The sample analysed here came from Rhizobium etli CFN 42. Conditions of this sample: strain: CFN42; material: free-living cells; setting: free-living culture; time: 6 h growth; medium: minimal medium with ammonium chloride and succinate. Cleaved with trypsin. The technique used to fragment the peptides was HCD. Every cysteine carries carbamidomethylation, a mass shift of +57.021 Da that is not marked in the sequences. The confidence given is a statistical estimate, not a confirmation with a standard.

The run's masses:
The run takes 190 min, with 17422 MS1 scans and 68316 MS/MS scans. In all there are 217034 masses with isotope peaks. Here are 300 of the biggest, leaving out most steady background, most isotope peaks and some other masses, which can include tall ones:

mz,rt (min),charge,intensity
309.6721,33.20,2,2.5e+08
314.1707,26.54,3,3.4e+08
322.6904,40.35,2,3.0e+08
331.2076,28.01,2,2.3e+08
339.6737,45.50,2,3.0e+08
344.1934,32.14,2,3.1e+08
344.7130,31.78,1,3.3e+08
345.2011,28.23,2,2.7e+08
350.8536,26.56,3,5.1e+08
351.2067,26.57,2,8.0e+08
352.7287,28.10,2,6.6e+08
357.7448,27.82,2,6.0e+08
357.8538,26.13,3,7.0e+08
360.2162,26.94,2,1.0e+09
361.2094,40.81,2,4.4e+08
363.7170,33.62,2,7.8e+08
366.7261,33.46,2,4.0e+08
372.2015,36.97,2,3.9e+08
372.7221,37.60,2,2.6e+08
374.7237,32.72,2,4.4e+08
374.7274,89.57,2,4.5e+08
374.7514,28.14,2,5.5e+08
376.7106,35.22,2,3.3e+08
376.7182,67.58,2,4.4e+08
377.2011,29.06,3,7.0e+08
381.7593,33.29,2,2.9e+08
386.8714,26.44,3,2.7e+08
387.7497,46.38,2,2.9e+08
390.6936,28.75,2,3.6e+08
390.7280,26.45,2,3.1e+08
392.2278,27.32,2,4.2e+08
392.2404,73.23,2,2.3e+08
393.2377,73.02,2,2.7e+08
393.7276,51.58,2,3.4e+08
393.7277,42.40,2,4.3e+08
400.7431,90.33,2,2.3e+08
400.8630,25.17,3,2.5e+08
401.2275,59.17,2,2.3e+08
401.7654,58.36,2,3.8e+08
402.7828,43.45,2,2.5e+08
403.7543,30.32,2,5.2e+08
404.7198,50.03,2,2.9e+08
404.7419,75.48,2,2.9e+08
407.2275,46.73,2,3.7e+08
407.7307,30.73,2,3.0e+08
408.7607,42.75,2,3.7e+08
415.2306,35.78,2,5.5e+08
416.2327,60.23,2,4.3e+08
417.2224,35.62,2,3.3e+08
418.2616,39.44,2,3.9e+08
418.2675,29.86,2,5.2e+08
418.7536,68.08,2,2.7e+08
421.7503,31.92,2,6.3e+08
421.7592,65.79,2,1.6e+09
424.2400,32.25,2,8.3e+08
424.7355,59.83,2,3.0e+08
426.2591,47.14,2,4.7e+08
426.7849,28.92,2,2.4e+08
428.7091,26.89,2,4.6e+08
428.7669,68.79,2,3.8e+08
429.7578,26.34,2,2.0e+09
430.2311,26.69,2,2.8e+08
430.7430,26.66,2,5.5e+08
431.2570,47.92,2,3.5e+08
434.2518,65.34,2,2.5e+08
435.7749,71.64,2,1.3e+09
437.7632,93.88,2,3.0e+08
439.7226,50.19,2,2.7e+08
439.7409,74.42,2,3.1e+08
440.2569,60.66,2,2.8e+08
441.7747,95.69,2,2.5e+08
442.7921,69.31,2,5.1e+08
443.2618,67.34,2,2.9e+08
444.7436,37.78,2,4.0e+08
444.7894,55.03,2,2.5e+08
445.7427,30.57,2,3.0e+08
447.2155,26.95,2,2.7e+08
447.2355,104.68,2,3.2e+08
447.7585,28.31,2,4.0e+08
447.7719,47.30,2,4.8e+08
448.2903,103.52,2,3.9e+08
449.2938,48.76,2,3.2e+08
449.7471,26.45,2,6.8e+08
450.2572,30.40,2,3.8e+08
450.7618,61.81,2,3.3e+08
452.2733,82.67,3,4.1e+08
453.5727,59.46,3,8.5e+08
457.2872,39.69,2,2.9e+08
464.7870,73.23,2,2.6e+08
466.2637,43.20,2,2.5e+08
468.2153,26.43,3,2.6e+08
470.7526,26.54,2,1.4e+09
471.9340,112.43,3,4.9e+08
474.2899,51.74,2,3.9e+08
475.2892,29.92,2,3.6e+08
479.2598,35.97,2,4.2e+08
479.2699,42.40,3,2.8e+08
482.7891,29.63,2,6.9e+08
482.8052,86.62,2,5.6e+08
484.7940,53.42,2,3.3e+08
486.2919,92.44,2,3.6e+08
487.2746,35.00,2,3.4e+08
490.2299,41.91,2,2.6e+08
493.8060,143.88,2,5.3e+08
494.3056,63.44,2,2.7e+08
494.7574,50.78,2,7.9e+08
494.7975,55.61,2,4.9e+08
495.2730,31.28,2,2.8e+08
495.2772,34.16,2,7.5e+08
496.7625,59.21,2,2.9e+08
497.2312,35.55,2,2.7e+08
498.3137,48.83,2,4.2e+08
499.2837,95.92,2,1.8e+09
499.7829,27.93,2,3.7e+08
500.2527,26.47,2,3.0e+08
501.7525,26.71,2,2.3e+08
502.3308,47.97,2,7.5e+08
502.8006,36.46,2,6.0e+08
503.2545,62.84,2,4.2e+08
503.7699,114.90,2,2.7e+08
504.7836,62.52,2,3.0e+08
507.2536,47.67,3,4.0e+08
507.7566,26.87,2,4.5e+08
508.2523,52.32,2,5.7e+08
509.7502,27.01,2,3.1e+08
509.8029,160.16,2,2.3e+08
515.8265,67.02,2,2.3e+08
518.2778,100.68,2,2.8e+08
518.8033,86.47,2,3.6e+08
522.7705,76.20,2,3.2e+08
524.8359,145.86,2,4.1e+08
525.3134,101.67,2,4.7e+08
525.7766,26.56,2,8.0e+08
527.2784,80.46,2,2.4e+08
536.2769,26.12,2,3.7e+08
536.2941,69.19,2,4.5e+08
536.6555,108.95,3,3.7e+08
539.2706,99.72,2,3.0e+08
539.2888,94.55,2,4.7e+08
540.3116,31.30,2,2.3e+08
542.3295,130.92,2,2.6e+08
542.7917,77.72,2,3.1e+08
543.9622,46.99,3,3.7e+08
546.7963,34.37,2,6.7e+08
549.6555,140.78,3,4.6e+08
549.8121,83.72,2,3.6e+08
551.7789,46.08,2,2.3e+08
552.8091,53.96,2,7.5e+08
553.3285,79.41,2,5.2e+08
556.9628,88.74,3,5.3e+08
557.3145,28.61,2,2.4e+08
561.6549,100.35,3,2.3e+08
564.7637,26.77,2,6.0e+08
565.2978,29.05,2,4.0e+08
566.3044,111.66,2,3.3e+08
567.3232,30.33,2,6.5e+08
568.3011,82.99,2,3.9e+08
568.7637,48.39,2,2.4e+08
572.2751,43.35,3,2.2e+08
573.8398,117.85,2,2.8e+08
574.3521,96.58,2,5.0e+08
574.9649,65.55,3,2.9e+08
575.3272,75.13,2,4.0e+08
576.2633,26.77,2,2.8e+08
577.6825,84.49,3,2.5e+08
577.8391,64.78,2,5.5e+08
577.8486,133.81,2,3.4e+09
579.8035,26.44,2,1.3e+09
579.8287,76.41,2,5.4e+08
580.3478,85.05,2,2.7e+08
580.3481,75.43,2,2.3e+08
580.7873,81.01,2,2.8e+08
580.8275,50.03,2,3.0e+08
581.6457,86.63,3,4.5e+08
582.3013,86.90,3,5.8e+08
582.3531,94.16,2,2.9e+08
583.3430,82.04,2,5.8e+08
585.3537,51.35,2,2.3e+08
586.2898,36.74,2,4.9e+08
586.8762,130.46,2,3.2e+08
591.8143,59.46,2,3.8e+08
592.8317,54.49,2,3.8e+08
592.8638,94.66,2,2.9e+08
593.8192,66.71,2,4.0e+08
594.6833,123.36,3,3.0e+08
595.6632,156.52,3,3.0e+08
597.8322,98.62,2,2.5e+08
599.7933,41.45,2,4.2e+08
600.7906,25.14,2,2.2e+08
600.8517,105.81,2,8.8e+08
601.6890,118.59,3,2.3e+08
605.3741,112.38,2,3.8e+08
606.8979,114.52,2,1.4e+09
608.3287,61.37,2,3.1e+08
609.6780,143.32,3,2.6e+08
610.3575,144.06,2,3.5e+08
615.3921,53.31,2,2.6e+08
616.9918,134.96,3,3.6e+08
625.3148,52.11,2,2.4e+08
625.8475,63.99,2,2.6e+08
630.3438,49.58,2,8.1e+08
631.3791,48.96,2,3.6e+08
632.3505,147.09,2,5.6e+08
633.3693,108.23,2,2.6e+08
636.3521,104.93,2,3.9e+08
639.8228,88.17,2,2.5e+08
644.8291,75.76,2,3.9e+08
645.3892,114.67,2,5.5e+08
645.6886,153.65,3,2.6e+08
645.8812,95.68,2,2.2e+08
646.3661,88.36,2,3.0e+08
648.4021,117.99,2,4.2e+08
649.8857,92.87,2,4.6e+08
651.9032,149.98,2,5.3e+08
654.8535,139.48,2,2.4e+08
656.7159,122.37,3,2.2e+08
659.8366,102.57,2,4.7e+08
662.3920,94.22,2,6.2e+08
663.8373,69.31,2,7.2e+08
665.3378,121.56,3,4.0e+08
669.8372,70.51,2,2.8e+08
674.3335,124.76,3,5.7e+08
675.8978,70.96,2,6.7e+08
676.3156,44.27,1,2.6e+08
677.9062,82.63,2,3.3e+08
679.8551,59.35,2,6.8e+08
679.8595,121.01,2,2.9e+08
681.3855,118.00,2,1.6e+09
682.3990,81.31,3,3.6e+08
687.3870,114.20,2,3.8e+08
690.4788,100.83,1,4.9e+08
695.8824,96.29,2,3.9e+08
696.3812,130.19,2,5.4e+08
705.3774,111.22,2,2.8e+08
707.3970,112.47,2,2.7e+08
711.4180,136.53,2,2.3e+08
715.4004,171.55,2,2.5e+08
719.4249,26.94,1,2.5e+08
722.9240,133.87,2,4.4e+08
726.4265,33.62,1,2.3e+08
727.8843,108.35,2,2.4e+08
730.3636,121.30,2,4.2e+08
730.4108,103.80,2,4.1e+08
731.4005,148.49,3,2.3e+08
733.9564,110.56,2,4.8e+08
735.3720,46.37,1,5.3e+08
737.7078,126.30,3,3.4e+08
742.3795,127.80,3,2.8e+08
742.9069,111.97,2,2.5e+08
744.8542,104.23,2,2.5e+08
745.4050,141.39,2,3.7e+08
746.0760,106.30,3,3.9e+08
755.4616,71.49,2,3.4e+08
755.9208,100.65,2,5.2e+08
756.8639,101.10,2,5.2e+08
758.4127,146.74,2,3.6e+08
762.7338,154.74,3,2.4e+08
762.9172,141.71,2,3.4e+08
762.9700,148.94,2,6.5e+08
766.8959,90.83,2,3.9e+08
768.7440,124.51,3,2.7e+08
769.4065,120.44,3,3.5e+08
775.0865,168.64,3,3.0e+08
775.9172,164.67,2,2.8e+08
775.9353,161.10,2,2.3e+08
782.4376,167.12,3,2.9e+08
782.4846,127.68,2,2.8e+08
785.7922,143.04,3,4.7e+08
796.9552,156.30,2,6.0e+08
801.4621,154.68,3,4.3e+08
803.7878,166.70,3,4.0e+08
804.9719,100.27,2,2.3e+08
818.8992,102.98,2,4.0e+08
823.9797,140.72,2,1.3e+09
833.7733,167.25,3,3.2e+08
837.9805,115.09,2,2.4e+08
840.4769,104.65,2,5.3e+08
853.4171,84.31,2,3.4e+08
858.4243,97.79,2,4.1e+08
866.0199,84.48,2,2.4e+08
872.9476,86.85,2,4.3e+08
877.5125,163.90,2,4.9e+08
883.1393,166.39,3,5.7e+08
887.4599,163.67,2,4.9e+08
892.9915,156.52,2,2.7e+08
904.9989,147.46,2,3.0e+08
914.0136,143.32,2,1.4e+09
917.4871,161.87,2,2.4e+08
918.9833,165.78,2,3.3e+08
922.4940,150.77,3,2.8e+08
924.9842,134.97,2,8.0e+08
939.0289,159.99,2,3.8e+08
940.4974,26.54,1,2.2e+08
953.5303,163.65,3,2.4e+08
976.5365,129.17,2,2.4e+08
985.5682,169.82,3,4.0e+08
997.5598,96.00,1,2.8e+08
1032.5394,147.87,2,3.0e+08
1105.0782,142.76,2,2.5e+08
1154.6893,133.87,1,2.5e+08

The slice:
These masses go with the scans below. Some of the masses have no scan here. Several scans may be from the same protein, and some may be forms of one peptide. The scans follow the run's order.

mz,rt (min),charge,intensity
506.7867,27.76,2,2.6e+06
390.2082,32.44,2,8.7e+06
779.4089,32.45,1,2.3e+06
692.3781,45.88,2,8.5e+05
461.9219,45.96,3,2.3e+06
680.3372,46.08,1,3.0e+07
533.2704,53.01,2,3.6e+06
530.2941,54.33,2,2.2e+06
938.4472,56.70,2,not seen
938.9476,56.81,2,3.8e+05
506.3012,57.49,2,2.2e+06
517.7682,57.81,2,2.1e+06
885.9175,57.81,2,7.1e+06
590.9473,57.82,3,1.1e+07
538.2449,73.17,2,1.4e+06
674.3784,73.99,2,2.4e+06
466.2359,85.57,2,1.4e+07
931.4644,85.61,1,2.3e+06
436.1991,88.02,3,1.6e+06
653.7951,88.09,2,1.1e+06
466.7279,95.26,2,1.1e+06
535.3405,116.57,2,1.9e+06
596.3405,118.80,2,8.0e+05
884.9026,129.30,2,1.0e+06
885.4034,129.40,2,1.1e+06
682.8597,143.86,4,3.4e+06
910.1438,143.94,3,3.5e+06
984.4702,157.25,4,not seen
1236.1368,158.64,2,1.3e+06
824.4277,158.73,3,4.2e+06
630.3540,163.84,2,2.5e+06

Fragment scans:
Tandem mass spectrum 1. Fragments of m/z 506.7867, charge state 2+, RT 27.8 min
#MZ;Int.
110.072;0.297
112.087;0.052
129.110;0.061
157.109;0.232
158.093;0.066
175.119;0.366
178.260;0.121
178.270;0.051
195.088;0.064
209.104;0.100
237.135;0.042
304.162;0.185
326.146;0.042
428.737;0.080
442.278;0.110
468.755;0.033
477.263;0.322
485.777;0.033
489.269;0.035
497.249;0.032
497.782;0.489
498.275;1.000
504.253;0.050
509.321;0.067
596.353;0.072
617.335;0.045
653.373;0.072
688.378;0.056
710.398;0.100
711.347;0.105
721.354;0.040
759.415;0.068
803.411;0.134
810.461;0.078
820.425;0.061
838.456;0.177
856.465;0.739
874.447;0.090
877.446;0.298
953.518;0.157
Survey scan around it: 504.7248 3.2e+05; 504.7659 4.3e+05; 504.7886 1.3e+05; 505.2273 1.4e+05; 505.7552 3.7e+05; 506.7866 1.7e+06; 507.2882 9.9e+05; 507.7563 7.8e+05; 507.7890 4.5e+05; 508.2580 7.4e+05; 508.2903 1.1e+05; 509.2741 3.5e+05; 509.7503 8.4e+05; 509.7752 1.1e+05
Suggested sequence: RPAALSGGQR [0.99]
Source protein: sn-glycerol-3-phosphate import ATP-binding protein UgpC 2 (ugpC2, Q2K4V4)
Peak identities:
112.09,imm R-NH3
157.11,y1-H2O
158.09,y1-NH3
175.12,y1
237.14,b2-NH3
428.74,y9 2+
497.78,prec-H2O 2+
498.28,prec-NH3 2+
504.25,y5
509.32,b5
596.35,b6
617.34,y6
653.37,b7
688.38,y7
710.40,b8
759.42,y8
810.46,a9
838.46,b9
856.47,y9

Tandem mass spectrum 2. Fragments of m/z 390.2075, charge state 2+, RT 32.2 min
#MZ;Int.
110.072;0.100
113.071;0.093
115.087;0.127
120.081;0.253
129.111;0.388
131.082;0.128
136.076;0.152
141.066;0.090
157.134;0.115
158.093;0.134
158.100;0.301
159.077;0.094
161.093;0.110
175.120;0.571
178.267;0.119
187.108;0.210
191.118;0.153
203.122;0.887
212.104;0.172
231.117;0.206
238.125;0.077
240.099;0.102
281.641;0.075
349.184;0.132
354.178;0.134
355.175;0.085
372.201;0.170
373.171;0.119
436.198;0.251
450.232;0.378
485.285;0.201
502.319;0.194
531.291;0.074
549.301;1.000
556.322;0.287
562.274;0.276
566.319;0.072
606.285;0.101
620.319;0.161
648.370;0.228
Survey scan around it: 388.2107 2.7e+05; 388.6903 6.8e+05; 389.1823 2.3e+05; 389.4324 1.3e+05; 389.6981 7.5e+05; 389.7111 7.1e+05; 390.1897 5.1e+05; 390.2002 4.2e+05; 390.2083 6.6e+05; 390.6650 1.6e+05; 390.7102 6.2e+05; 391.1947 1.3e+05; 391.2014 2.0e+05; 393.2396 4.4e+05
Suggested sequence: MVVTSSR [0.99]
Source protein: Oxygen-dependent coproporphyrinogen-III oxidase (hemF, Q2K5S3)
Peak identities:
158.09,y1-NH3
175.12,y1
203.12,a2
231.12,b2
349.18,y3
450.23,y4
531.29,y5-H2O
549.30,y5
648.37,y6

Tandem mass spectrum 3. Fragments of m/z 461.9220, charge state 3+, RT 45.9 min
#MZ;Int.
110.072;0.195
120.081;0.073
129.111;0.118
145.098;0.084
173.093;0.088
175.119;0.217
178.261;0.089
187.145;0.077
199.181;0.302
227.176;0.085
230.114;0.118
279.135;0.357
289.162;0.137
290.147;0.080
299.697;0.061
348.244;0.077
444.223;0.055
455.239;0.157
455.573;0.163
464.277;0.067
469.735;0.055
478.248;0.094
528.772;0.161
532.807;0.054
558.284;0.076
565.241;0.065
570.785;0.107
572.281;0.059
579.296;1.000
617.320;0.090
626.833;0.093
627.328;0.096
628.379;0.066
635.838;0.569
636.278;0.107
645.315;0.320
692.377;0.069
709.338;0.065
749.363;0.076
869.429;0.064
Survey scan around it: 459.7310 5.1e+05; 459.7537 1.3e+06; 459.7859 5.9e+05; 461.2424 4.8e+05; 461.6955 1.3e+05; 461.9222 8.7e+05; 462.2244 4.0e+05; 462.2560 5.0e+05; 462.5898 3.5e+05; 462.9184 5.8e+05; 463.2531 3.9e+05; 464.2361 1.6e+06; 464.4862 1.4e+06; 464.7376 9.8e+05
Suggested sequence: ILTTHFRPENR [0.98]
Source protein: Hypothetical conserved protein (RHE_PD00007, Q8KKT4)
Peak identities:
110.07,imm H
120.08,imm F
175.12,y1
199.18,a2
227.18,b2
289.16,y2
469.74,y7-NH3 2+
478.25,y7 2+
528.77,y8 2+
570.79,y9-NH3 2+
579.30,y9 2+
626.83,y10-H2O 2+
627.33,y10-NH3 2+
635.84,y10 2+
692.38,prec 2+

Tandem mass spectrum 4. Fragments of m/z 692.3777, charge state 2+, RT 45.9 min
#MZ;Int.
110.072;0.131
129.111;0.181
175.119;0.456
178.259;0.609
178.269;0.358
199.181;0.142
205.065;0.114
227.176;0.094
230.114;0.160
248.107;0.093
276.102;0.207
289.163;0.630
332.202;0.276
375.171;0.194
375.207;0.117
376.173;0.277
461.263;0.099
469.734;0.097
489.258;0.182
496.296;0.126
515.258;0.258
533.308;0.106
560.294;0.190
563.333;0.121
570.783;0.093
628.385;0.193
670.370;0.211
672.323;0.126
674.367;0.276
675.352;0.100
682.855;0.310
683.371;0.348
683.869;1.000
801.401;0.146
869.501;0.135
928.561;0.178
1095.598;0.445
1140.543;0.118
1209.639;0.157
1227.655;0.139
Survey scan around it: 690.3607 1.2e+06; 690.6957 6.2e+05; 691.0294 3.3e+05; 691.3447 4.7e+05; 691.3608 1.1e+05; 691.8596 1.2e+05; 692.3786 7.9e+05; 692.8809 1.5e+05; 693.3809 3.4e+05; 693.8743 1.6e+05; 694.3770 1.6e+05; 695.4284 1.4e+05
The same neutral mass as scan 3, at another charge and at about the same time. The peaks in common include that scan's b2, y1 and y2.
Suggested sequence: ILTTHFRPENR [0.60]
Source protein: Hypothetical conserved protein (RHE_PD00007, Q8KKT4), if the peptide is right
Peak identities:
110.07,imm H
175.12,y1
199.18,a2
227.18,b2
289.16,y2
469.73,y7-NH3 2+
515.26,y4
570.78,y9-NH3 2+
683.37,prec-H2O 2+
683.87,prec-NH3 2+
801.40,y6-NH3
869.50,b7
1095.60,b9
1209.64,b10

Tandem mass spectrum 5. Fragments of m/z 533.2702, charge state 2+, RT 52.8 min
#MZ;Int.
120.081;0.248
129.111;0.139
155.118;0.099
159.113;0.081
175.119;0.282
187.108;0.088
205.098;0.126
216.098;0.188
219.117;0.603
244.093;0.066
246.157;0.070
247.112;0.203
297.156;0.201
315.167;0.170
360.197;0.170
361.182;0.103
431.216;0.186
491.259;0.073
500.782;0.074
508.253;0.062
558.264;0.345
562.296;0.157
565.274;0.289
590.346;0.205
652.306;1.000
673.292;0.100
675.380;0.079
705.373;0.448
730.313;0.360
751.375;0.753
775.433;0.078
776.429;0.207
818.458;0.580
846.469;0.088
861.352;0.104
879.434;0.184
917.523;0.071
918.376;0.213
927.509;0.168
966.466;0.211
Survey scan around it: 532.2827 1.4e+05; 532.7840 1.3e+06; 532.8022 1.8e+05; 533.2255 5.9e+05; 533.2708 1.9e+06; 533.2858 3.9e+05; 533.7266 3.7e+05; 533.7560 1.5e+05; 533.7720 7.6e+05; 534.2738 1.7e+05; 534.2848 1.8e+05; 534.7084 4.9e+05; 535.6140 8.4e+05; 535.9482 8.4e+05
Suggested sequence: VSQVSGFADR [0.99]
Source protein: Chemotaxis motility protein (motB, Q2KCE6)
Peak identities:
120.08,imm F
159.11,a2
175.12,y1
187.11,b2
216.10,int(SQ)
297.16,b3-H2O
315.17,b3
361.18,y3
431.22,y8-H2O 2+
508.25,y4
565.27,y5
652.31,y6
751.38,y7
879.43,y8
966.47,y9
Likely also present: FGMGDGPNDR [z=2] - b2 205.10, y5 558.26, y6 673.29, y7 730.31, y8 861.35, y9 918.38

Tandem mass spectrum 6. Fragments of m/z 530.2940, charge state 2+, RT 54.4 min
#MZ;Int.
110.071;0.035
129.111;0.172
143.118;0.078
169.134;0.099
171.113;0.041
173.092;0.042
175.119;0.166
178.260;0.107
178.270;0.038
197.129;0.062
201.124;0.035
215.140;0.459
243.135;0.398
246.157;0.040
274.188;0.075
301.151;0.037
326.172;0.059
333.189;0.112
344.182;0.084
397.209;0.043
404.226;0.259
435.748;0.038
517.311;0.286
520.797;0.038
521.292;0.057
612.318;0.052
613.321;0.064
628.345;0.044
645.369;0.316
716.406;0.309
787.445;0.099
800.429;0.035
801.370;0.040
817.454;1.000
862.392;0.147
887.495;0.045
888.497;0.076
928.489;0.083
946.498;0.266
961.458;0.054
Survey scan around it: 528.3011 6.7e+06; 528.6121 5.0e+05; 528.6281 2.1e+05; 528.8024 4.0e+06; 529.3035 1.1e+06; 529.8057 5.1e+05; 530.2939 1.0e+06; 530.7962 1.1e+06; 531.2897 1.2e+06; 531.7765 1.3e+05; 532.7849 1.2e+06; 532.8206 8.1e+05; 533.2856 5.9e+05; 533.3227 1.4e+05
Suggested sequence: IETAQLASAR [0.99]
Source protein: Hypothetical conserved protein (RHE_PD00007, Q8KKT4)
Peak identities:
173.09,int(TA)
175.12,y1
215.14,a2
243.14,b2
246.16,y2
301.15,int(TAQ)
326.17,b3-H2O
333.19,y3
344.18,b3
397.21,b4-H2O
404.23,y4
517.31,y5
521.29,prec-H2O 2+
628.35,y6-NH3
645.37,y6
716.41,y7
800.43,y8-NH3
817.45,y8
928.49,y9-H2O
946.50,y9

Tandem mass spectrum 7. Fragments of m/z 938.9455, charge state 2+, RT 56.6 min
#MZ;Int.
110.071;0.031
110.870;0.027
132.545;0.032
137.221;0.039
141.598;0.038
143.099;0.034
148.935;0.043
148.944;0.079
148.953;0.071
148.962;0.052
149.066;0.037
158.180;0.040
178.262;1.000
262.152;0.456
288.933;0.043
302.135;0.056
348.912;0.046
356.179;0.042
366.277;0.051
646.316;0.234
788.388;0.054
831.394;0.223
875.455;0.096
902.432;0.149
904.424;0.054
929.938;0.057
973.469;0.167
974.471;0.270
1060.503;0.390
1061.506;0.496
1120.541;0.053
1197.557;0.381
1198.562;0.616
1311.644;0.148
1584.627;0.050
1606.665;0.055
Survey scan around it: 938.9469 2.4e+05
Suggested sequence: TAETYLHSAAGQPTADSR as its M+1 isotope [0.90]
Source protein: Pilus assembly protein (Contains TPR repeats) (RHE_CH00212, Q2KDQ0)
Peak identities:
110.07,imm H
262.15,y2
302.14,b3
646.32,y6
831.39,y8
902.43,y9
929.94,prec-NH3 2+
973.47,y10
974.47,y10 isotope
1060.50,y11
1061.51,y11 isotope
1197.56,y12
1198.56,y12 isotope

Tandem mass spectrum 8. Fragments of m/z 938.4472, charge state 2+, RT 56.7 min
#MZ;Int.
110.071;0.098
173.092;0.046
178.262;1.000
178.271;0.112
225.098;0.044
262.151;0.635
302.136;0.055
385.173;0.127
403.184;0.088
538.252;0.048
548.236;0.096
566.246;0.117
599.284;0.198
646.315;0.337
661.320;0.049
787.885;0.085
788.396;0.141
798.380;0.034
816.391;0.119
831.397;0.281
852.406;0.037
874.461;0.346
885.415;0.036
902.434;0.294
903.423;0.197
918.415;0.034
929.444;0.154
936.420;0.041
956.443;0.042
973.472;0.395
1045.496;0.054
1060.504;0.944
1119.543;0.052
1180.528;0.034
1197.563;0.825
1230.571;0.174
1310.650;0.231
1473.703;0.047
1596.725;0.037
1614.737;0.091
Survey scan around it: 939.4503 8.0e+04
Suggested sequence: TAETYLHSAAGQPTADSR [0.99]
Source protein: Pilus assembly protein (Contains TPR repeats) (RHE_CH00212, Q2KDQ0)
Peak identities:
110.07,imm H
173.09,b2
225.10,int(HS)
262.15,y2
302.14,b3
385.17,b4-H2O
403.18,b4
538.25,a5
548.24,b5-H2O
566.25,b5
599.28,y12 2+
646.32,y6
661.32,b6-H2O
787.89,y15 2+
788.40,a7
798.38,b7-H2O
816.39,b7
831.40,y8
852.41,y16 2+
885.42,b8-H2O
902.43,y9
903.42,b8
929.44,prec-H2O 2+
956.44,b9-H2O
973.47,y10
1045.50,b10
1060.50,y11
1180.53,y12-NH3
1197.56,y12
1230.57,b12
1310.65,y13
1473.70,y14
1596.73,b16-H2O
1614.74,b16

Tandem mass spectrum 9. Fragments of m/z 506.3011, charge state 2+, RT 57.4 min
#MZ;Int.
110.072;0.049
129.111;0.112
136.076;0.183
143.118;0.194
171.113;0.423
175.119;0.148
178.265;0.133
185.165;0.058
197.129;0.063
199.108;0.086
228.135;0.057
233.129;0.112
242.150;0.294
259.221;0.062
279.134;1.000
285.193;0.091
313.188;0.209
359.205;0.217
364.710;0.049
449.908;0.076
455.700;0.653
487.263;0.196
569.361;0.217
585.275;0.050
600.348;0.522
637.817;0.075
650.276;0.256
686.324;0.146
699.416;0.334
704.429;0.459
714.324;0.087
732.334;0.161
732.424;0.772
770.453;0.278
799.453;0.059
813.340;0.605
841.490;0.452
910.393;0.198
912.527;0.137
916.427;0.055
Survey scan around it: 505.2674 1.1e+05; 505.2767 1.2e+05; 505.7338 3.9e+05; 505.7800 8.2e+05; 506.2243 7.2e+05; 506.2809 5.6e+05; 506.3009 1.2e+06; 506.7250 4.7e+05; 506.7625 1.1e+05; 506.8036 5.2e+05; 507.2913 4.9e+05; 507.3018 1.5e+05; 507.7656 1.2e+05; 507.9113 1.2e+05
Suggested sequence: VAAAVLQPSR [0.99]
Source protein: Probable glycosyltransferase protein (RHE_CH00757, Q2KC65)
Peak identities:
143.12,a2
171.11,b2
175.12,y1
242.15,b3
285.19,a4
313.19,b4
359.21,y3
487.26,y4
600.35,y5
699.42,y6
770.45,y7
841.49,y8
912.53,y9

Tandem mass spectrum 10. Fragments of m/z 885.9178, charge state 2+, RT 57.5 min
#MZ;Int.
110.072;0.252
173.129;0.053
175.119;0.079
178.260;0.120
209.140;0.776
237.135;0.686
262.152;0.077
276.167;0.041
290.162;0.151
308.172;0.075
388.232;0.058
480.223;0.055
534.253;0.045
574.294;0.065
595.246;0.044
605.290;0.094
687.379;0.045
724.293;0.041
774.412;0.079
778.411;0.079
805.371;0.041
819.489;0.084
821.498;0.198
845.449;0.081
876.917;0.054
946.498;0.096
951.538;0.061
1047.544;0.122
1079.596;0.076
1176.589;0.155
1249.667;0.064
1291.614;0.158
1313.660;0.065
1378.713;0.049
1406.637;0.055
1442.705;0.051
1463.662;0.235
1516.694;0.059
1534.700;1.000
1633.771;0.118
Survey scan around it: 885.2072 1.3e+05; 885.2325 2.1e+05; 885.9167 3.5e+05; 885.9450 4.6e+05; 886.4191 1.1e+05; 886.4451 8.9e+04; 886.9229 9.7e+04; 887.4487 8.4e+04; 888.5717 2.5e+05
Suggested sequence: HVAGDDETTASLGEAAAR [0.99]
Source protein: Beta-ketoacyl-[acyl-carrier-protein] synthase III (fabH, Q2KA01)
Peak identities:
110.07,imm H
175.12,y1
209.14,a2
237.14,b2
290.16,b3-H2O
308.17,b3
388.23,y4
480.22,b5
574.29,y6
595.25,b6
687.38,y7
724.29,b7
774.41,y8
845.45,y9
876.92,prec-H2O 2+
946.50,y10
1047.54,y11
1176.59,y12
1291.61,y13
1406.64,y14
1463.66,y15
1516.69,y16-H2O
1534.70,y16
1633.77,y17

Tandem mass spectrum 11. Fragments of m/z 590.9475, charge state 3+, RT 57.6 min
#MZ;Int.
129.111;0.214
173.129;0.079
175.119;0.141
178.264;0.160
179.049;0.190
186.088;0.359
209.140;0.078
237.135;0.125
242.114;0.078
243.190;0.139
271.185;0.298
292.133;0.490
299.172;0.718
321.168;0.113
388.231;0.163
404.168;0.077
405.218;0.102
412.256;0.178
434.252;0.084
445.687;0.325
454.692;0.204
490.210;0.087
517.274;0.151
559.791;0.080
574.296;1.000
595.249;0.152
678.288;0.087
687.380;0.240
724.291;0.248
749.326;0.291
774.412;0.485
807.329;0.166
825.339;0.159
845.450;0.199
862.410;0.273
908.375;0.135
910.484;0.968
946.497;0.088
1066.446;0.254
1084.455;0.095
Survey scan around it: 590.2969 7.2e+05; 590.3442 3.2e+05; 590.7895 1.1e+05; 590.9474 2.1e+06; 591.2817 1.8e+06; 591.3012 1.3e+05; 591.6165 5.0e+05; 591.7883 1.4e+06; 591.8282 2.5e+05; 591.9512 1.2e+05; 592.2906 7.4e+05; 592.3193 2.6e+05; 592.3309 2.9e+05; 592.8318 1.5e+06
The same neutral mass as scan 10, in a different charge state and at about the same time. Recurring here: that scan's b7, y1, y4, y6, y7, y8, y9 and y10.
Suggested sequence: HVAGDDETTASLGEAAAR [0.99]
Source protein: Beta-ketoacyl-[acyl-carrier-protein] synthase III (fabH, Q2KA01)
Peak identities:
175.12,y1
209.14,a2
237.14,b2
388.23,y4
404.17,b8-H2O 2+
454.69,b9-H2O 2+
490.21,b10-H2O 2+
517.27,y5
574.30,y6
595.25,b6
687.38,y7
724.29,b7
774.41,y8
807.33,b8-H2O
825.34,b8
845.45,y9
908.38,b9-H2O
946.50,y10
1066.45,b11-H2O
1084.46,b11

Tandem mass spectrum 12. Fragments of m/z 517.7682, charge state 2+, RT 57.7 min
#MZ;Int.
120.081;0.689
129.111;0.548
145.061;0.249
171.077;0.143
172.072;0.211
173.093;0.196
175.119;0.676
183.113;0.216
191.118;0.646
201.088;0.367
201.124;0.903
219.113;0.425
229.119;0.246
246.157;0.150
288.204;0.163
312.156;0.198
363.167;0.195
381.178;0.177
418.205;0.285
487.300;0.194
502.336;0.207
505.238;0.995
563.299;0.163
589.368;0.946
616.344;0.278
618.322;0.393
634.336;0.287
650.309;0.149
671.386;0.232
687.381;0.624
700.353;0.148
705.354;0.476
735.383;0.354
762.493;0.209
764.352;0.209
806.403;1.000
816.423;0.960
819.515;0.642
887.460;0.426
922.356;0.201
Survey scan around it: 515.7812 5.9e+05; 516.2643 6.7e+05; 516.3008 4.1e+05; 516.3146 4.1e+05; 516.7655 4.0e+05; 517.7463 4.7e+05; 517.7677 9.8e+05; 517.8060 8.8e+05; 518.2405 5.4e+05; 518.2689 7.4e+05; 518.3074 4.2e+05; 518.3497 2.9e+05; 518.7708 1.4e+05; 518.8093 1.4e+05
Suggested sequence: FAEAEQIAR [0.99]
Source protein: Pilus assembly protein (Contains TPR repeats) (RHE_CH00212, Q2KDQ0)
Peak identities:
120.08,imm F
175.12,y1
191.12,a2
219.11,b2
246.16,y2
487.30,y4
616.34,y5
687.38,y6
816.42,y7
887.46,y8

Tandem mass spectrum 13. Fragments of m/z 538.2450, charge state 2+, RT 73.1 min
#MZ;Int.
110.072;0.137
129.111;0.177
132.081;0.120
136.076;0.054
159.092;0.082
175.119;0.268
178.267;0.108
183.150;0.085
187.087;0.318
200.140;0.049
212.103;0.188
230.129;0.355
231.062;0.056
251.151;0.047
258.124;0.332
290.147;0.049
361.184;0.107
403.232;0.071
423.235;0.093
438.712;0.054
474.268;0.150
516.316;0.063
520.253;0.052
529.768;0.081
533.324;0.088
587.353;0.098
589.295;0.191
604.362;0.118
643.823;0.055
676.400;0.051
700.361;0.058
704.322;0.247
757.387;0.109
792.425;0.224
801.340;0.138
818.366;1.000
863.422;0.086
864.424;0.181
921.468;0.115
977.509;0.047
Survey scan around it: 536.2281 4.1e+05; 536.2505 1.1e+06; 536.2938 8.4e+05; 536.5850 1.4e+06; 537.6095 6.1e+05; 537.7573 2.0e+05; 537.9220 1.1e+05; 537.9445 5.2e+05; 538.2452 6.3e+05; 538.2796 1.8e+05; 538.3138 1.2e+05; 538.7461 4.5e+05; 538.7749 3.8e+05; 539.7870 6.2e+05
Suggested sequence: AWNDDLADR [0.99]
Source protein: Hypothetical conserved protein (RHE_PD00007, Q8KKT4)
Peak identities:
159.09,imm W
175.12,y1
230.13,a2
231.06,int(DD)
258.12,b2
290.15,y2
361.18,y3
474.27,y4
589.30,y5
704.32,y6
801.34,y7-NH3
818.37,y7

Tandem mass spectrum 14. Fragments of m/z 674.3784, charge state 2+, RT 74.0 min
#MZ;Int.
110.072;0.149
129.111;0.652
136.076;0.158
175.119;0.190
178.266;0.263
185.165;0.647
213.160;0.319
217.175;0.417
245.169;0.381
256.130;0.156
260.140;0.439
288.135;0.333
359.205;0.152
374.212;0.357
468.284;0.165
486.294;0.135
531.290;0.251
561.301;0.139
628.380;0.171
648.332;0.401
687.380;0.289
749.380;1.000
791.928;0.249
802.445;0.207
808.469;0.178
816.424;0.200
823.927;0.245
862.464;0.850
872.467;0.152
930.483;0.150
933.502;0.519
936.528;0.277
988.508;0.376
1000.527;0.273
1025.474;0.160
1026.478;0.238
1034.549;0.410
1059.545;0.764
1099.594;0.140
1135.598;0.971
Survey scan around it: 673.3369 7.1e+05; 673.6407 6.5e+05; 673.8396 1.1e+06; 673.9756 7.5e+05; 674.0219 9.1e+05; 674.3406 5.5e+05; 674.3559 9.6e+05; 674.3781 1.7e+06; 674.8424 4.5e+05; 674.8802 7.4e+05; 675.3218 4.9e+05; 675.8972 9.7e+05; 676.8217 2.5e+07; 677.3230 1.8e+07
Suggested sequence: VITTAITSTTPSR [0.99]
Source protein: Hypothetical conserved protein (RHE_PD00007, Q8KKT4)
Peak identities:
175.12,y1
185.17,a2
213.16,b2
359.21,y3
468.28,b5-H2O
486.29,b5
561.30,y5
648.33,y6
749.38,y7
862.46,y8
933.50,y9
1034.55,y10
1135.60,y11

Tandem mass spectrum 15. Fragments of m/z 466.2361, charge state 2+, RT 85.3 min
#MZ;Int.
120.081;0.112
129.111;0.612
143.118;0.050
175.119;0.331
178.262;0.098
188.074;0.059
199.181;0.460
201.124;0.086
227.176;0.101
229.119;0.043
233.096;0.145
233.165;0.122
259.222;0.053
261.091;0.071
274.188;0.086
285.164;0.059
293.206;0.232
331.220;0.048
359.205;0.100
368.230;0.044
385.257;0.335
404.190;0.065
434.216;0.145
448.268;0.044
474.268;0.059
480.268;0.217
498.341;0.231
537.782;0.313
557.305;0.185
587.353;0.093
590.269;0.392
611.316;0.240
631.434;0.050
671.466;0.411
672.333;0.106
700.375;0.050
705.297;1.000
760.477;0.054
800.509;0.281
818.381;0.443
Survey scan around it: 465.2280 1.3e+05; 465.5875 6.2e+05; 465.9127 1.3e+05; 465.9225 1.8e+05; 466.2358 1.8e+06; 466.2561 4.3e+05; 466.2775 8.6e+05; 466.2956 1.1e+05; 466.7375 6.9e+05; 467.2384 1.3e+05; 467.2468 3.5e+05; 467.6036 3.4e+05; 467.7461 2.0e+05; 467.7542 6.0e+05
Suggested sequence: ILDWNDR [0.99]
Source protein: Beta-ketoacyl-[acyl-carrier-protein] synthase III (fabH, Q2KA01)
Peak identities:
175.12,y1
199.18,a2
227.18,b2
404.19,y3
590.27,y4
705.30,y5
818.38,y6

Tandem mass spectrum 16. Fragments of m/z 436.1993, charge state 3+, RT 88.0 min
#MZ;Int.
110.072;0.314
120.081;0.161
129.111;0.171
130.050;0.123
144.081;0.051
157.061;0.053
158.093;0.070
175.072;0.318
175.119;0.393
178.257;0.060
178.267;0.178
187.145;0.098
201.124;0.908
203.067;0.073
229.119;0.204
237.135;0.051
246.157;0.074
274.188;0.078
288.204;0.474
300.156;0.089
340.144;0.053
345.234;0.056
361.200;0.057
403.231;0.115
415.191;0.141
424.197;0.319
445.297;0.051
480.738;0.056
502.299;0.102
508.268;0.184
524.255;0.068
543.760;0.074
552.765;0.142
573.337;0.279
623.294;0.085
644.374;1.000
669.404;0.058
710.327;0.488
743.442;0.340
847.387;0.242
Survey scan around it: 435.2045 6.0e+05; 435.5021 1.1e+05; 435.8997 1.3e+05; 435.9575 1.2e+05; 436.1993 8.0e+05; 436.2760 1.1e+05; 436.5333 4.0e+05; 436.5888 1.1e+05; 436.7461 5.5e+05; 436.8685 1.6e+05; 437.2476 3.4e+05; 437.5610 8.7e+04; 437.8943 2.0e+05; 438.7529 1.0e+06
Suggested sequence: DSGSLHSDFWR [0.99]
Source protein: Hypothetical conserved protein (RHE_PD00007, Q8KKT4)
Peak identities:
110.07,imm H
120.08,imm F
158.09,y1-NH3
175.07,a2
175.12,y1
201.12,int(SL)
203.07,b2
361.20,y2
415.19,y6-H2O 2+
424.20,y6 2+
480.74,y7 2+
508.27,y3
524.26,y8 2+
543.76,y9-H2O 2+
552.77,y9 2+
623.29,y4
710.33,y5
847.39,y6

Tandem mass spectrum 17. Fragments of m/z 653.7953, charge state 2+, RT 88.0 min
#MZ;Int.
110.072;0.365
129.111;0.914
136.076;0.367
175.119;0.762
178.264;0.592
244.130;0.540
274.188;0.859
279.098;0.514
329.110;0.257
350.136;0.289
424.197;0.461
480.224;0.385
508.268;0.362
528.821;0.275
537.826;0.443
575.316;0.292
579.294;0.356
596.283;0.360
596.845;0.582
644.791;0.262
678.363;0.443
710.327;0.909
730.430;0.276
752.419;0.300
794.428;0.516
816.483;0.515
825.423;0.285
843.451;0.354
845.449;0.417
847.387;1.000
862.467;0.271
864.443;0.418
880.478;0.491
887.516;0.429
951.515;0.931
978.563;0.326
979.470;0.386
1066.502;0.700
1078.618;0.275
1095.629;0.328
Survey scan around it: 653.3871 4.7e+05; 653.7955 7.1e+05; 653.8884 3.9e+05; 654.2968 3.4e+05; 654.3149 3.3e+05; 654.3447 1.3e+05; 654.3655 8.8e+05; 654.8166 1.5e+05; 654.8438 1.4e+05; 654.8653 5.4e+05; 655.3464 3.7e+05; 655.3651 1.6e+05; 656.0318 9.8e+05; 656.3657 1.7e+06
Same neutral mass as scan 16, at another charge and at about the same time. Recurring here: that scan's y1, y3, y5, y6 and y6 2+.
Suggested sequence: DSGSLHSDFWR [0.99]
Source protein: Hypothetical conserved protein (RHE_PD00007, Q8KKT4)
Peak identities:
110.07,imm H
175.12,y1
329.11,b4-H2O
350.14,int(SDF)
424.20,y6 2+
508.27,y3
596.28,y10 2+
644.79,prec-H2O 2+
710.33,y5
847.39,y6

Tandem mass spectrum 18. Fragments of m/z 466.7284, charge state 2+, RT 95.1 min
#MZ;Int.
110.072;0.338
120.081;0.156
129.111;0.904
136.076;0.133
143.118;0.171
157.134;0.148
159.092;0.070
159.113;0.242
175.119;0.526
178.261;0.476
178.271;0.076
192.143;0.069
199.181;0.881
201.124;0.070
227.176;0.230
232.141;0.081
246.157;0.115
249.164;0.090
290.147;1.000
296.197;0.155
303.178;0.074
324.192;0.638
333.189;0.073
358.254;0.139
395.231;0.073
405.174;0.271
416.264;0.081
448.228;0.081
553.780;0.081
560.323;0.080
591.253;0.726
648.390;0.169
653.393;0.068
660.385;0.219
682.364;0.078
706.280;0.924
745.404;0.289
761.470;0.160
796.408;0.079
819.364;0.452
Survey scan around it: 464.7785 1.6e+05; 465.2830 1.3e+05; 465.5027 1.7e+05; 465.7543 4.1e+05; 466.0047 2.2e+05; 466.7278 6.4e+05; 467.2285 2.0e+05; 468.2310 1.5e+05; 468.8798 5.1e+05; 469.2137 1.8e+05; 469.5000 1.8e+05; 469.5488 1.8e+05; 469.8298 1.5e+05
Against scan 15, the neutral mass is about 0.98 Da heavier. Shared peaks include that scan's b2 and y1. Shifted by that mass: that scan's y3 to 405.17, y4 to 591.25, y5 to 706.28, y6 to 819.36.
Suggested sequence: ILDWN[Deamidated]DR [0.99]
Source protein: Beta-ketoacyl-[acyl-carrier-protein] synthase III (fabH, Q2KA01)
Peak identities:
159.09,imm W
175.12,y1
199.18,a2
227.18,b2
290.15,y2
324.19,b3-H2O
405.17,y3
591.25,y4
706.28,y5
819.36,y6

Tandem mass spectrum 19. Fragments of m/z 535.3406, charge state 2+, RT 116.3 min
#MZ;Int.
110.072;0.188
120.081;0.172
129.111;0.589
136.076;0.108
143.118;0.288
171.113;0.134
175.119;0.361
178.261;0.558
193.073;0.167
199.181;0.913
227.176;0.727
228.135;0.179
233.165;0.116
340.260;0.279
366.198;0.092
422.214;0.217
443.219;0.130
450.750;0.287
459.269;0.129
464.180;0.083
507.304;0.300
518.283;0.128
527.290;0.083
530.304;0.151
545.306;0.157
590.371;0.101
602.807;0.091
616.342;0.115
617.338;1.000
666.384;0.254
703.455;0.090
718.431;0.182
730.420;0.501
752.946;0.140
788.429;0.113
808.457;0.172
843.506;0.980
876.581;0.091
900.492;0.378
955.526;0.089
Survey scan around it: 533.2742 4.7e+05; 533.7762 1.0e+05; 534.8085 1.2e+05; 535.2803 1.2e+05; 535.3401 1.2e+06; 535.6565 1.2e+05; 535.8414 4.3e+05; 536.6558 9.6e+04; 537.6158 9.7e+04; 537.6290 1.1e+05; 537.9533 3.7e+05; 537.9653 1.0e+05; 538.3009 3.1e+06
Suggested sequence: LILISAGNIR [0.99]
Source protein: Hypothetical conserved protein (RHE_PD00007, Q8KKT4)
Peak identities:
175.12,y1
199.18,a2
227.18,b2
228.14,int(NI)
340.26,b3
459.27,y4
530.30,y5
617.34,y6
730.42,y7
843.51,y8

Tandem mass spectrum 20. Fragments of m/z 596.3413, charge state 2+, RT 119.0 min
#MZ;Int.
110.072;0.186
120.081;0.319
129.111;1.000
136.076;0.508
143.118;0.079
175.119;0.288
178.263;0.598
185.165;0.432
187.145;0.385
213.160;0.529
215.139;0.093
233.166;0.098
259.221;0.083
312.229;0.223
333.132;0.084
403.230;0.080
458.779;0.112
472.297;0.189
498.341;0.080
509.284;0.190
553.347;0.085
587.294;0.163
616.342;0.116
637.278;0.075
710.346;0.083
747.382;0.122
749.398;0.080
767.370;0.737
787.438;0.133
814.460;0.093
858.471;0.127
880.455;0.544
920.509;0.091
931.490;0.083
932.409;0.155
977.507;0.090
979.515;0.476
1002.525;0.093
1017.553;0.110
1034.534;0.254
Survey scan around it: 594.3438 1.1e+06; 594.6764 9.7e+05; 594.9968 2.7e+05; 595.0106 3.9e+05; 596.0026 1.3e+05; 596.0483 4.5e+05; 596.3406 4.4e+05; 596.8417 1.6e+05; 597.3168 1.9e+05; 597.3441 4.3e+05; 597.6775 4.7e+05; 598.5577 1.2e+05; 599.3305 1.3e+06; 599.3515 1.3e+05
Suggested sequence: VLVIGAETFSR [0.99]
Source protein: Beta-ketoacyl-[acyl-carrier-protein] synthase III (fabH, Q2KA01)
Peak identities:
120.08,imm F
175.12,y1
185.17,a2
213.16,b2
312.23,b3
710.35,y6
767.37,y7
880.46,y8
979.52,y9

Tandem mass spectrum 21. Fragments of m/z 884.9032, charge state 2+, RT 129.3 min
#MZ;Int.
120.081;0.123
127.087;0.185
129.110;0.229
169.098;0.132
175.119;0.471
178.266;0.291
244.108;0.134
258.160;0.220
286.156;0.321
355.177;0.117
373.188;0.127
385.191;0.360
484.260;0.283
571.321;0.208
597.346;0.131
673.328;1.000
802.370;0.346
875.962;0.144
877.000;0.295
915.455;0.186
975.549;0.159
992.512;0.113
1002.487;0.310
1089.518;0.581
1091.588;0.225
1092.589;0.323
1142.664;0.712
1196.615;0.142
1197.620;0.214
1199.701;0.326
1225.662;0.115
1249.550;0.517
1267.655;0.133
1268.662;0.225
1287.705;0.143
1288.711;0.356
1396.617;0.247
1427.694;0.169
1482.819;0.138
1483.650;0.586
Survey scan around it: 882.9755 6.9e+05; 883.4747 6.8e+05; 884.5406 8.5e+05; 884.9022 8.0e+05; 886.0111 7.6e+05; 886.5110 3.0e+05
Suggested sequence: VWSFCSSLEPASQDR [0.99]
Source protein: Probable glycosyltransferase protein (RHE_CH00757, Q2KC65)
Peak identities:
120.08,imm F
169.10,int(PA)
175.12,y1
258.16,a2
286.16,b2
355.18,b3-H2O
373.19,b3
673.33,y6
802.37,y7
915.46,y8
1002.49,y9
1089.52,y10
1249.55,y11
1396.62,y12
1483.65,y13

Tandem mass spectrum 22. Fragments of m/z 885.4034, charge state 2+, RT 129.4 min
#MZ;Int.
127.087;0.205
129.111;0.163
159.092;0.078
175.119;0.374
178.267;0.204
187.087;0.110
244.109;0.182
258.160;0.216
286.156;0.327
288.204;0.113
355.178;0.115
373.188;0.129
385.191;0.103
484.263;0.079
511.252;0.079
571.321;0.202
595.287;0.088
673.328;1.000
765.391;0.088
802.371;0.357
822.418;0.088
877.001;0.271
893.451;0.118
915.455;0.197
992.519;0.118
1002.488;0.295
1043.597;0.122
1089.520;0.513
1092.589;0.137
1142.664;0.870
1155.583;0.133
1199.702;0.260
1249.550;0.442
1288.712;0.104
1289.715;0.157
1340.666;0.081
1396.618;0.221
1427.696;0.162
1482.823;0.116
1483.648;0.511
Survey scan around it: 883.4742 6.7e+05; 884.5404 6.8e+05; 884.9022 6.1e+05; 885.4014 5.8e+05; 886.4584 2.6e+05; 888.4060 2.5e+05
Suggested sequence: VWSFCSSLEPASQDR as its M+1 isotope [0.99]
Source protein: Probable glycosyltransferase protein (RHE_CH00757, Q2KC65)
Peak identities:
159.09,imm W
175.12,y1
258.16,a2
286.16,b2
355.18,b3-H2O
373.19,b3
673.33,y6
802.37,y7
915.46,y8
1002.49,y9
1089.52,y10
1249.55,y11
1396.62,y12
1483.65,y13

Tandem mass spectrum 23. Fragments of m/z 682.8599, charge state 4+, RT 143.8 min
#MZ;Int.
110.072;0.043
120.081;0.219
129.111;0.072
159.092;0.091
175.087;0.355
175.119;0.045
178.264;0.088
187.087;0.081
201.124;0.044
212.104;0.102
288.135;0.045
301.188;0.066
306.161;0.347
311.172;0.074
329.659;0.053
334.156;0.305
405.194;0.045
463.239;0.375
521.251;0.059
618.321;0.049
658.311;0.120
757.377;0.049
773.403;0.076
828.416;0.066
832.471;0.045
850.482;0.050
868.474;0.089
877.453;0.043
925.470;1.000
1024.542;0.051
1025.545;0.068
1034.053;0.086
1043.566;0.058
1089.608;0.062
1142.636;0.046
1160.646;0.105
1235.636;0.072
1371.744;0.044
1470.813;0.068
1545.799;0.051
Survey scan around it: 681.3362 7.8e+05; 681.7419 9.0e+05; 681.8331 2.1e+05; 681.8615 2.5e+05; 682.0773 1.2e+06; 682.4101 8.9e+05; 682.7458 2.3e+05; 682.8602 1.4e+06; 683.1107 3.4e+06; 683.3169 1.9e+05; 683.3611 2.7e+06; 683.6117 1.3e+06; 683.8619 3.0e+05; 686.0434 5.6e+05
Suggested sequence: FWASGISLIAHPVNPNVPAVHMNTR [0.99]
Source protein: Oxygen-dependent coproporphyrinogen-III oxidase (hemF, Q2K5S3)
Peak identities:
110.07,imm H
120.08,imm F
159.09,imm W
175.12,y1
201.12,int(IS)
212.10,int(NP)
306.16,a2
311.17,int(PVN)
329.66,y5 2+
334.16,b2
405.19,b3
463.24,y8 2+
521.25,y4
618.32,y11 2+
658.31,y5
757.38,y6
773.40,y14 2+
828.42,y7
877.45,y16 2+
925.47,y8
1024.54,y9
1025.55,y19-NH3 2+
1034.05,y19 2+
1235.64,y11
1545.80,y14

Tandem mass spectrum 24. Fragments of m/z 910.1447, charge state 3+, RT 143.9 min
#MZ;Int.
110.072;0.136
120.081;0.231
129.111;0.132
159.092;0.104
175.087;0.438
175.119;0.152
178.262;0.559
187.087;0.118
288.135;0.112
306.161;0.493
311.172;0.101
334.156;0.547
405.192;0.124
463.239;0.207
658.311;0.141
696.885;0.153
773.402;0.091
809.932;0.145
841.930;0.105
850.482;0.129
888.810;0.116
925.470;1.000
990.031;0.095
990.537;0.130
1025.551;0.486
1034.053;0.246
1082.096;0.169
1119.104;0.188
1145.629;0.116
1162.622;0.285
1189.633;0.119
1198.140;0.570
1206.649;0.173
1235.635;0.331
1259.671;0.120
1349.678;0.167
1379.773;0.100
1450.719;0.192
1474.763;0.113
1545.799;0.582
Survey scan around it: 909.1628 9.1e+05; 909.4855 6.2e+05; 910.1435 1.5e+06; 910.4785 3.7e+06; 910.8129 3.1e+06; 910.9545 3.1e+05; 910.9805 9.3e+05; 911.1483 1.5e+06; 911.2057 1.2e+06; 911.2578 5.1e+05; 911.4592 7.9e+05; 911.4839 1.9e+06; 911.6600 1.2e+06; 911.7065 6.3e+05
Same neutral mass as scan 23, in a different charge state and at about the same time. Shared peaks include that scan's y1, y5, y8, y8 2+, y11, y14, y14 2+ and y19 2+.
Suggested sequence: FWASGISLIAHPVNPNVPAVHMNTR [0.99]
Source protein: Oxygen-dependent coproporphyrinogen-III oxidase (hemF, Q2K5S3)
Peak identities:
110.07,imm H
120.08,imm F
159.09,imm W
175.12,y1
306.16,a2
311.17,int(PVN)
334.16,b2
405.19,b3
463.24,y8 2+
658.31,y5
773.40,y14 2+
841.93,y15 2+
925.47,y8
990.54,y18 2+
1034.05,y19 2+
1119.10,y21 2+
1162.62,y22 2+
1189.63,y23-NH3 2+
1198.14,y23 2+
1235.64,y11
1349.68,y12
1545.80,y14

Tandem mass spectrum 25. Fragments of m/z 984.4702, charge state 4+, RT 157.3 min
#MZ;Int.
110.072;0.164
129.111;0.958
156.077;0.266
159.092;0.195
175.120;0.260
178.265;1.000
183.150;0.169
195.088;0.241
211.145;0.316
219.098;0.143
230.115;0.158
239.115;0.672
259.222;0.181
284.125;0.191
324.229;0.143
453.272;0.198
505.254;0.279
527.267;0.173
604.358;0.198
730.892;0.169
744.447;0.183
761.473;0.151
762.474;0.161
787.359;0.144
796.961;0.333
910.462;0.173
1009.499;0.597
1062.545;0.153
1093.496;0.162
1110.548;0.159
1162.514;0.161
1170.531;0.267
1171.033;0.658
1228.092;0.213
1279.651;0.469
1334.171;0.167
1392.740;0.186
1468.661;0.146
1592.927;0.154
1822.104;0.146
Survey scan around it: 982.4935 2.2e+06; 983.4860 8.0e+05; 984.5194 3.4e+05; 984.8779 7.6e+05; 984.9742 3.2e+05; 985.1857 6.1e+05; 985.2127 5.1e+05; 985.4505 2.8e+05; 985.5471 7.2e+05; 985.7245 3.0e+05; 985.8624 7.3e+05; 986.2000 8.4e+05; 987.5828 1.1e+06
Suggested sequence: THPLIEPVLSVDDWHTINPDWGADDTPAWQGHGTR as its M+1 isotope [0.55]
Source protein: Hypothetical conserved protein (RHE_PD00007, Q8KKT4), if the peptide is right
Peak identities:
110.07,imm H
159.09,imm W
175.12,y1
239.12,b2
324.23,int(PLI)
453.27,int(PLIE)
505.25,y9 2+
527.27,y5
1009.50,y9
1110.55,y10
1468.66,y14

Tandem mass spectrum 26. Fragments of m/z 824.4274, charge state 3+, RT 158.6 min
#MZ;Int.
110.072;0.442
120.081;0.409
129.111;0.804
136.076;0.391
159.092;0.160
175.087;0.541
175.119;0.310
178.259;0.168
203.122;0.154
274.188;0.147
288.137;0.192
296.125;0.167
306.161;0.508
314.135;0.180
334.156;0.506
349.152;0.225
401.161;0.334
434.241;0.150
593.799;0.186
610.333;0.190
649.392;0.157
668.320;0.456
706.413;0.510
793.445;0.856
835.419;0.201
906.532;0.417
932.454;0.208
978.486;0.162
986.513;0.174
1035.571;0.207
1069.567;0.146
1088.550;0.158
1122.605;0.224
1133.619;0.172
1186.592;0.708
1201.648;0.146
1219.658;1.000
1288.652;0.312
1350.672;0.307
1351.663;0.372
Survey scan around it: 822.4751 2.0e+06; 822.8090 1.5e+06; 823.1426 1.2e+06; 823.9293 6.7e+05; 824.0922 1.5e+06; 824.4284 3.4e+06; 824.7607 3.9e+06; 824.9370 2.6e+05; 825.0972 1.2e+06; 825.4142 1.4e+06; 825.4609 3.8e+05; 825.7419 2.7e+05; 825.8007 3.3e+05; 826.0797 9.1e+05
Against scan 23, this peptide measures about 257.15 Da lighter. The peaks in common include scan 23's b2. Moved by the same mass: that scan's y5 to 401.16 (y3 here), y8 to 668.32 (y6 here), y11 to 978.49 (y9 here), y14 to 1288.65 (y12 here).
Suggested sequence: FWASGISLIAHPVNPNVPAVHMN [0.90]
Source protein: Oxygen-dependent coproporphyrinogen-III oxidase (hemF, Q2K5S3)
Peak identities:
110.07,imm H
120.08,imm F
159.09,imm W
306.16,a2
334.16,b2
401.16,y3
668.32,y6
978.49,y9
1069.57,y21 2+
1288.65,y12

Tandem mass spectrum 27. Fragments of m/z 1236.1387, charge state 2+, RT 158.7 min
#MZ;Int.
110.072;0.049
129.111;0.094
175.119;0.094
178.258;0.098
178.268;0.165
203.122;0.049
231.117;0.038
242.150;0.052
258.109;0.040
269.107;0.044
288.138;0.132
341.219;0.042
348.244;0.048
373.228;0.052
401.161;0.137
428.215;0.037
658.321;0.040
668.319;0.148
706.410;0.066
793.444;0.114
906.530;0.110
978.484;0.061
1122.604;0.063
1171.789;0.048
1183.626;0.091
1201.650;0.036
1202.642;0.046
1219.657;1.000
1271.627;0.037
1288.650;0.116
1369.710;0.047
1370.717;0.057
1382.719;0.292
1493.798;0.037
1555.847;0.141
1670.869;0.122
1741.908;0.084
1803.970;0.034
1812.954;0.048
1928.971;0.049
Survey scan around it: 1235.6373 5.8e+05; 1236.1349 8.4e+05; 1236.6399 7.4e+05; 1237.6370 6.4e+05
The same neutral mass as scan 26, in a different charge state and at about the same time. Shared peaks include scan 26's y3, y6, y9 and y12.
Suggested sequence: FWASGISLIAHPVNPNVPAVHMN [0.60]
Source protein: Oxygen-dependent coproporphyrinogen-III oxidase (hemF, Q2K5S3), if the peptide is right
Peak identities:
110.07,imm H
401.16,y3
668.32,y6
978.48,y9
1183.63,b11
1271.63,y12-NH3
1288.65,y12
1493.80,b14
1803.97,b17

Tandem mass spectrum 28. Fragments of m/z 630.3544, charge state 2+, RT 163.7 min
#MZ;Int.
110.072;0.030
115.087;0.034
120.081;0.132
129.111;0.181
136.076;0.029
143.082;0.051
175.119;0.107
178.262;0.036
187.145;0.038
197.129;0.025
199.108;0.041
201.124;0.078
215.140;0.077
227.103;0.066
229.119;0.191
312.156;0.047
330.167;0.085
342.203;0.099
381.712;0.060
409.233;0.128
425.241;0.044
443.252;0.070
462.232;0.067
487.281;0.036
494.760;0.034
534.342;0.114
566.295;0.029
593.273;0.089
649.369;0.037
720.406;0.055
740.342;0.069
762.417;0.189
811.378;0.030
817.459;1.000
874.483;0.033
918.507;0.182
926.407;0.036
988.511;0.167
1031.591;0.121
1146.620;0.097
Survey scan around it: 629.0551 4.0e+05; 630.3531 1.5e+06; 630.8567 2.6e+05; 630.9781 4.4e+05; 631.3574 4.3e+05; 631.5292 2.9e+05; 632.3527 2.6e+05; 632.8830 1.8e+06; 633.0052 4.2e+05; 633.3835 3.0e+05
Suggested sequence: IDLTPADLFVR [0.99]
Source protein: Hypothetical conserved protein (RHE_PD00007, Q8KKT4)
Peak identities:
120.08,imm F
175.12,y1
187.15,int(LT-CO)
197.13,int(LT-H2O)
199.11,int(TP)
201.12,a2
215.14,int(LT)
229.12,b2
312.16,int(DLT-H2O)
330.17,int(DLT)
342.20,b3
409.23,y7 2+
425.24,b4-H2O
443.25,b4
534.34,y4
649.37,y5
720.41,y6
817.46,y7
918.51,y8
1031.59,y9
1146.62,y10

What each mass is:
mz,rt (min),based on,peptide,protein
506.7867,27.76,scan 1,RPAALSGGQR,ugpC2
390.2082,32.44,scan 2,MVVTSSR,hemF
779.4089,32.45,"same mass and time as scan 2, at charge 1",MVVTSSR,hemF
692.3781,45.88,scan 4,ILTTHFRPENR (uncertain),"Hypothetical conserved protein (Q8KKT4), if the peptide is right"
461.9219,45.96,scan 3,ILTTHFRPENR,Hypothetical conserved protein (Q8KKT4)
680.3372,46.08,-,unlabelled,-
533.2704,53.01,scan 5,VSQVSGFADR,motB
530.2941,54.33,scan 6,IETAQLASAR,Hypothetical conserved protein (Q8KKT4)
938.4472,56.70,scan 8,TAETYLHSAAGQPTADSR,Pilus assembly protein (Contains TPR repeats) (Q2KDQ0)
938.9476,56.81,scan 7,TAETYLHSAAGQPTADSR as its M+1 isotope,Pilus assembly protein (Contains TPR repeats) (Q2KDQ0)
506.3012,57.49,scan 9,VAAAVLQPSR,Probable glycosyltransferase protein (Q2KC65)
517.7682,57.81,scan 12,FAEAEQIAR,Pilus assembly protein (Contains TPR repeats) (Q2KDQ0)
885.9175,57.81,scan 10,HVAGDDETTASLGEAAAR,fabH
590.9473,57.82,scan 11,HVAGDDETTASLGEAAAR,fabH
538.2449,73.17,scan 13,AWNDDLADR,Hypothetical conserved protein (Q8KKT4)
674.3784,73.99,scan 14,VITTAITSTTPSR,Hypothetical conserved protein (Q8KKT4)
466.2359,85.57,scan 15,ILDWNDR,fabH
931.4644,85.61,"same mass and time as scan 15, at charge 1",ILDWNDR,fabH
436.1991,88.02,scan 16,DSGSLHSDFWR,Hypothetical conserved protein (Q8KKT4)
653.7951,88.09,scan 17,DSGSLHSDFWR,Hypothetical conserved protein (Q8KKT4)
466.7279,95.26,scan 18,ILDWN[Deamidated]DR,fabH
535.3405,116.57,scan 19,LILISAGNIR,Hypothetical conserved protein (Q8KKT4)
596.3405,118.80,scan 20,VLVIGAETFSR,fabH
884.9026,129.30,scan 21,VWSFCSSLEPASQDR,Probable glycosyltransferase protein (Q2KC65)
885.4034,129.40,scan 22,VWSFCSSLEPASQDR as its M+1 isotope,Probable glycosyltransferase protein (Q2KC65)
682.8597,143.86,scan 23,FWASGISLIAHPVNPNVPAVHMNTR,hemF
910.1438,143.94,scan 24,FWASGISLIAHPVNPNVPAVHMNTR,hemF
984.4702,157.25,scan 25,THPLIEPVLSVDDWHTINPDWGADDTPAWQGHGTR as its M+1 isotope (uncertain),"Hypothetical conserved protein (Q8KKT4), if the peptide is right"
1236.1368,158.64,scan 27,FWASGISLIAHPVNPNVPAVHMN (uncertain),"hemF, if the peptide is right"
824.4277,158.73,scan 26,FWASGISLIAHPVNPNVPAVHMN,hemF
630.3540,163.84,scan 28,IDLTPADLFVR,Hypothetical conserved protein (Q8KKT4)

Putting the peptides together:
- Scans 2, 23, 24 and 26: 3 peptides of Oxygen-dependent coproporphyrinogen-III oxidase (hemF, Q2K5S3). These scans cover residues 111-142 of its 303 residues. Scan 27 may belong here too.
- Scans 3, 6, 13, 14, 16, 17, 19 and 28: 7 peptides of Hypothetical conserved protein (RHE_PD00007, Q8KKT4). These scans cover residues 153-162, 260-268, 390-402, 424-444, 531-541 and 746-756 of its 823 residues. Scans 4 and 25 may belong here too.
- Scans 7, 8 and 12: 2 peptides of Pilus assembly protein (Contains TPR repeats) (RHE_CH00212, Q2KDQ0). These scans cover residues 195-212 and 227-235 of its 279 residues.
- Scans 9, 21 and 22: 2 peptides of Probable glycosyltransferase protein (RHE_CH00757, Q2KC65). These scans cover residues 178-192 and 286-295 of its 394 residues.
- Scans 10, 11, 15, 18 and 20: 3 peptides of Beta-ketoacyl-[acyl-carrier-protein] synthase III (fabH, Q2KA01). These scans cover residues 22-39 and 113-130 of its 301 residues.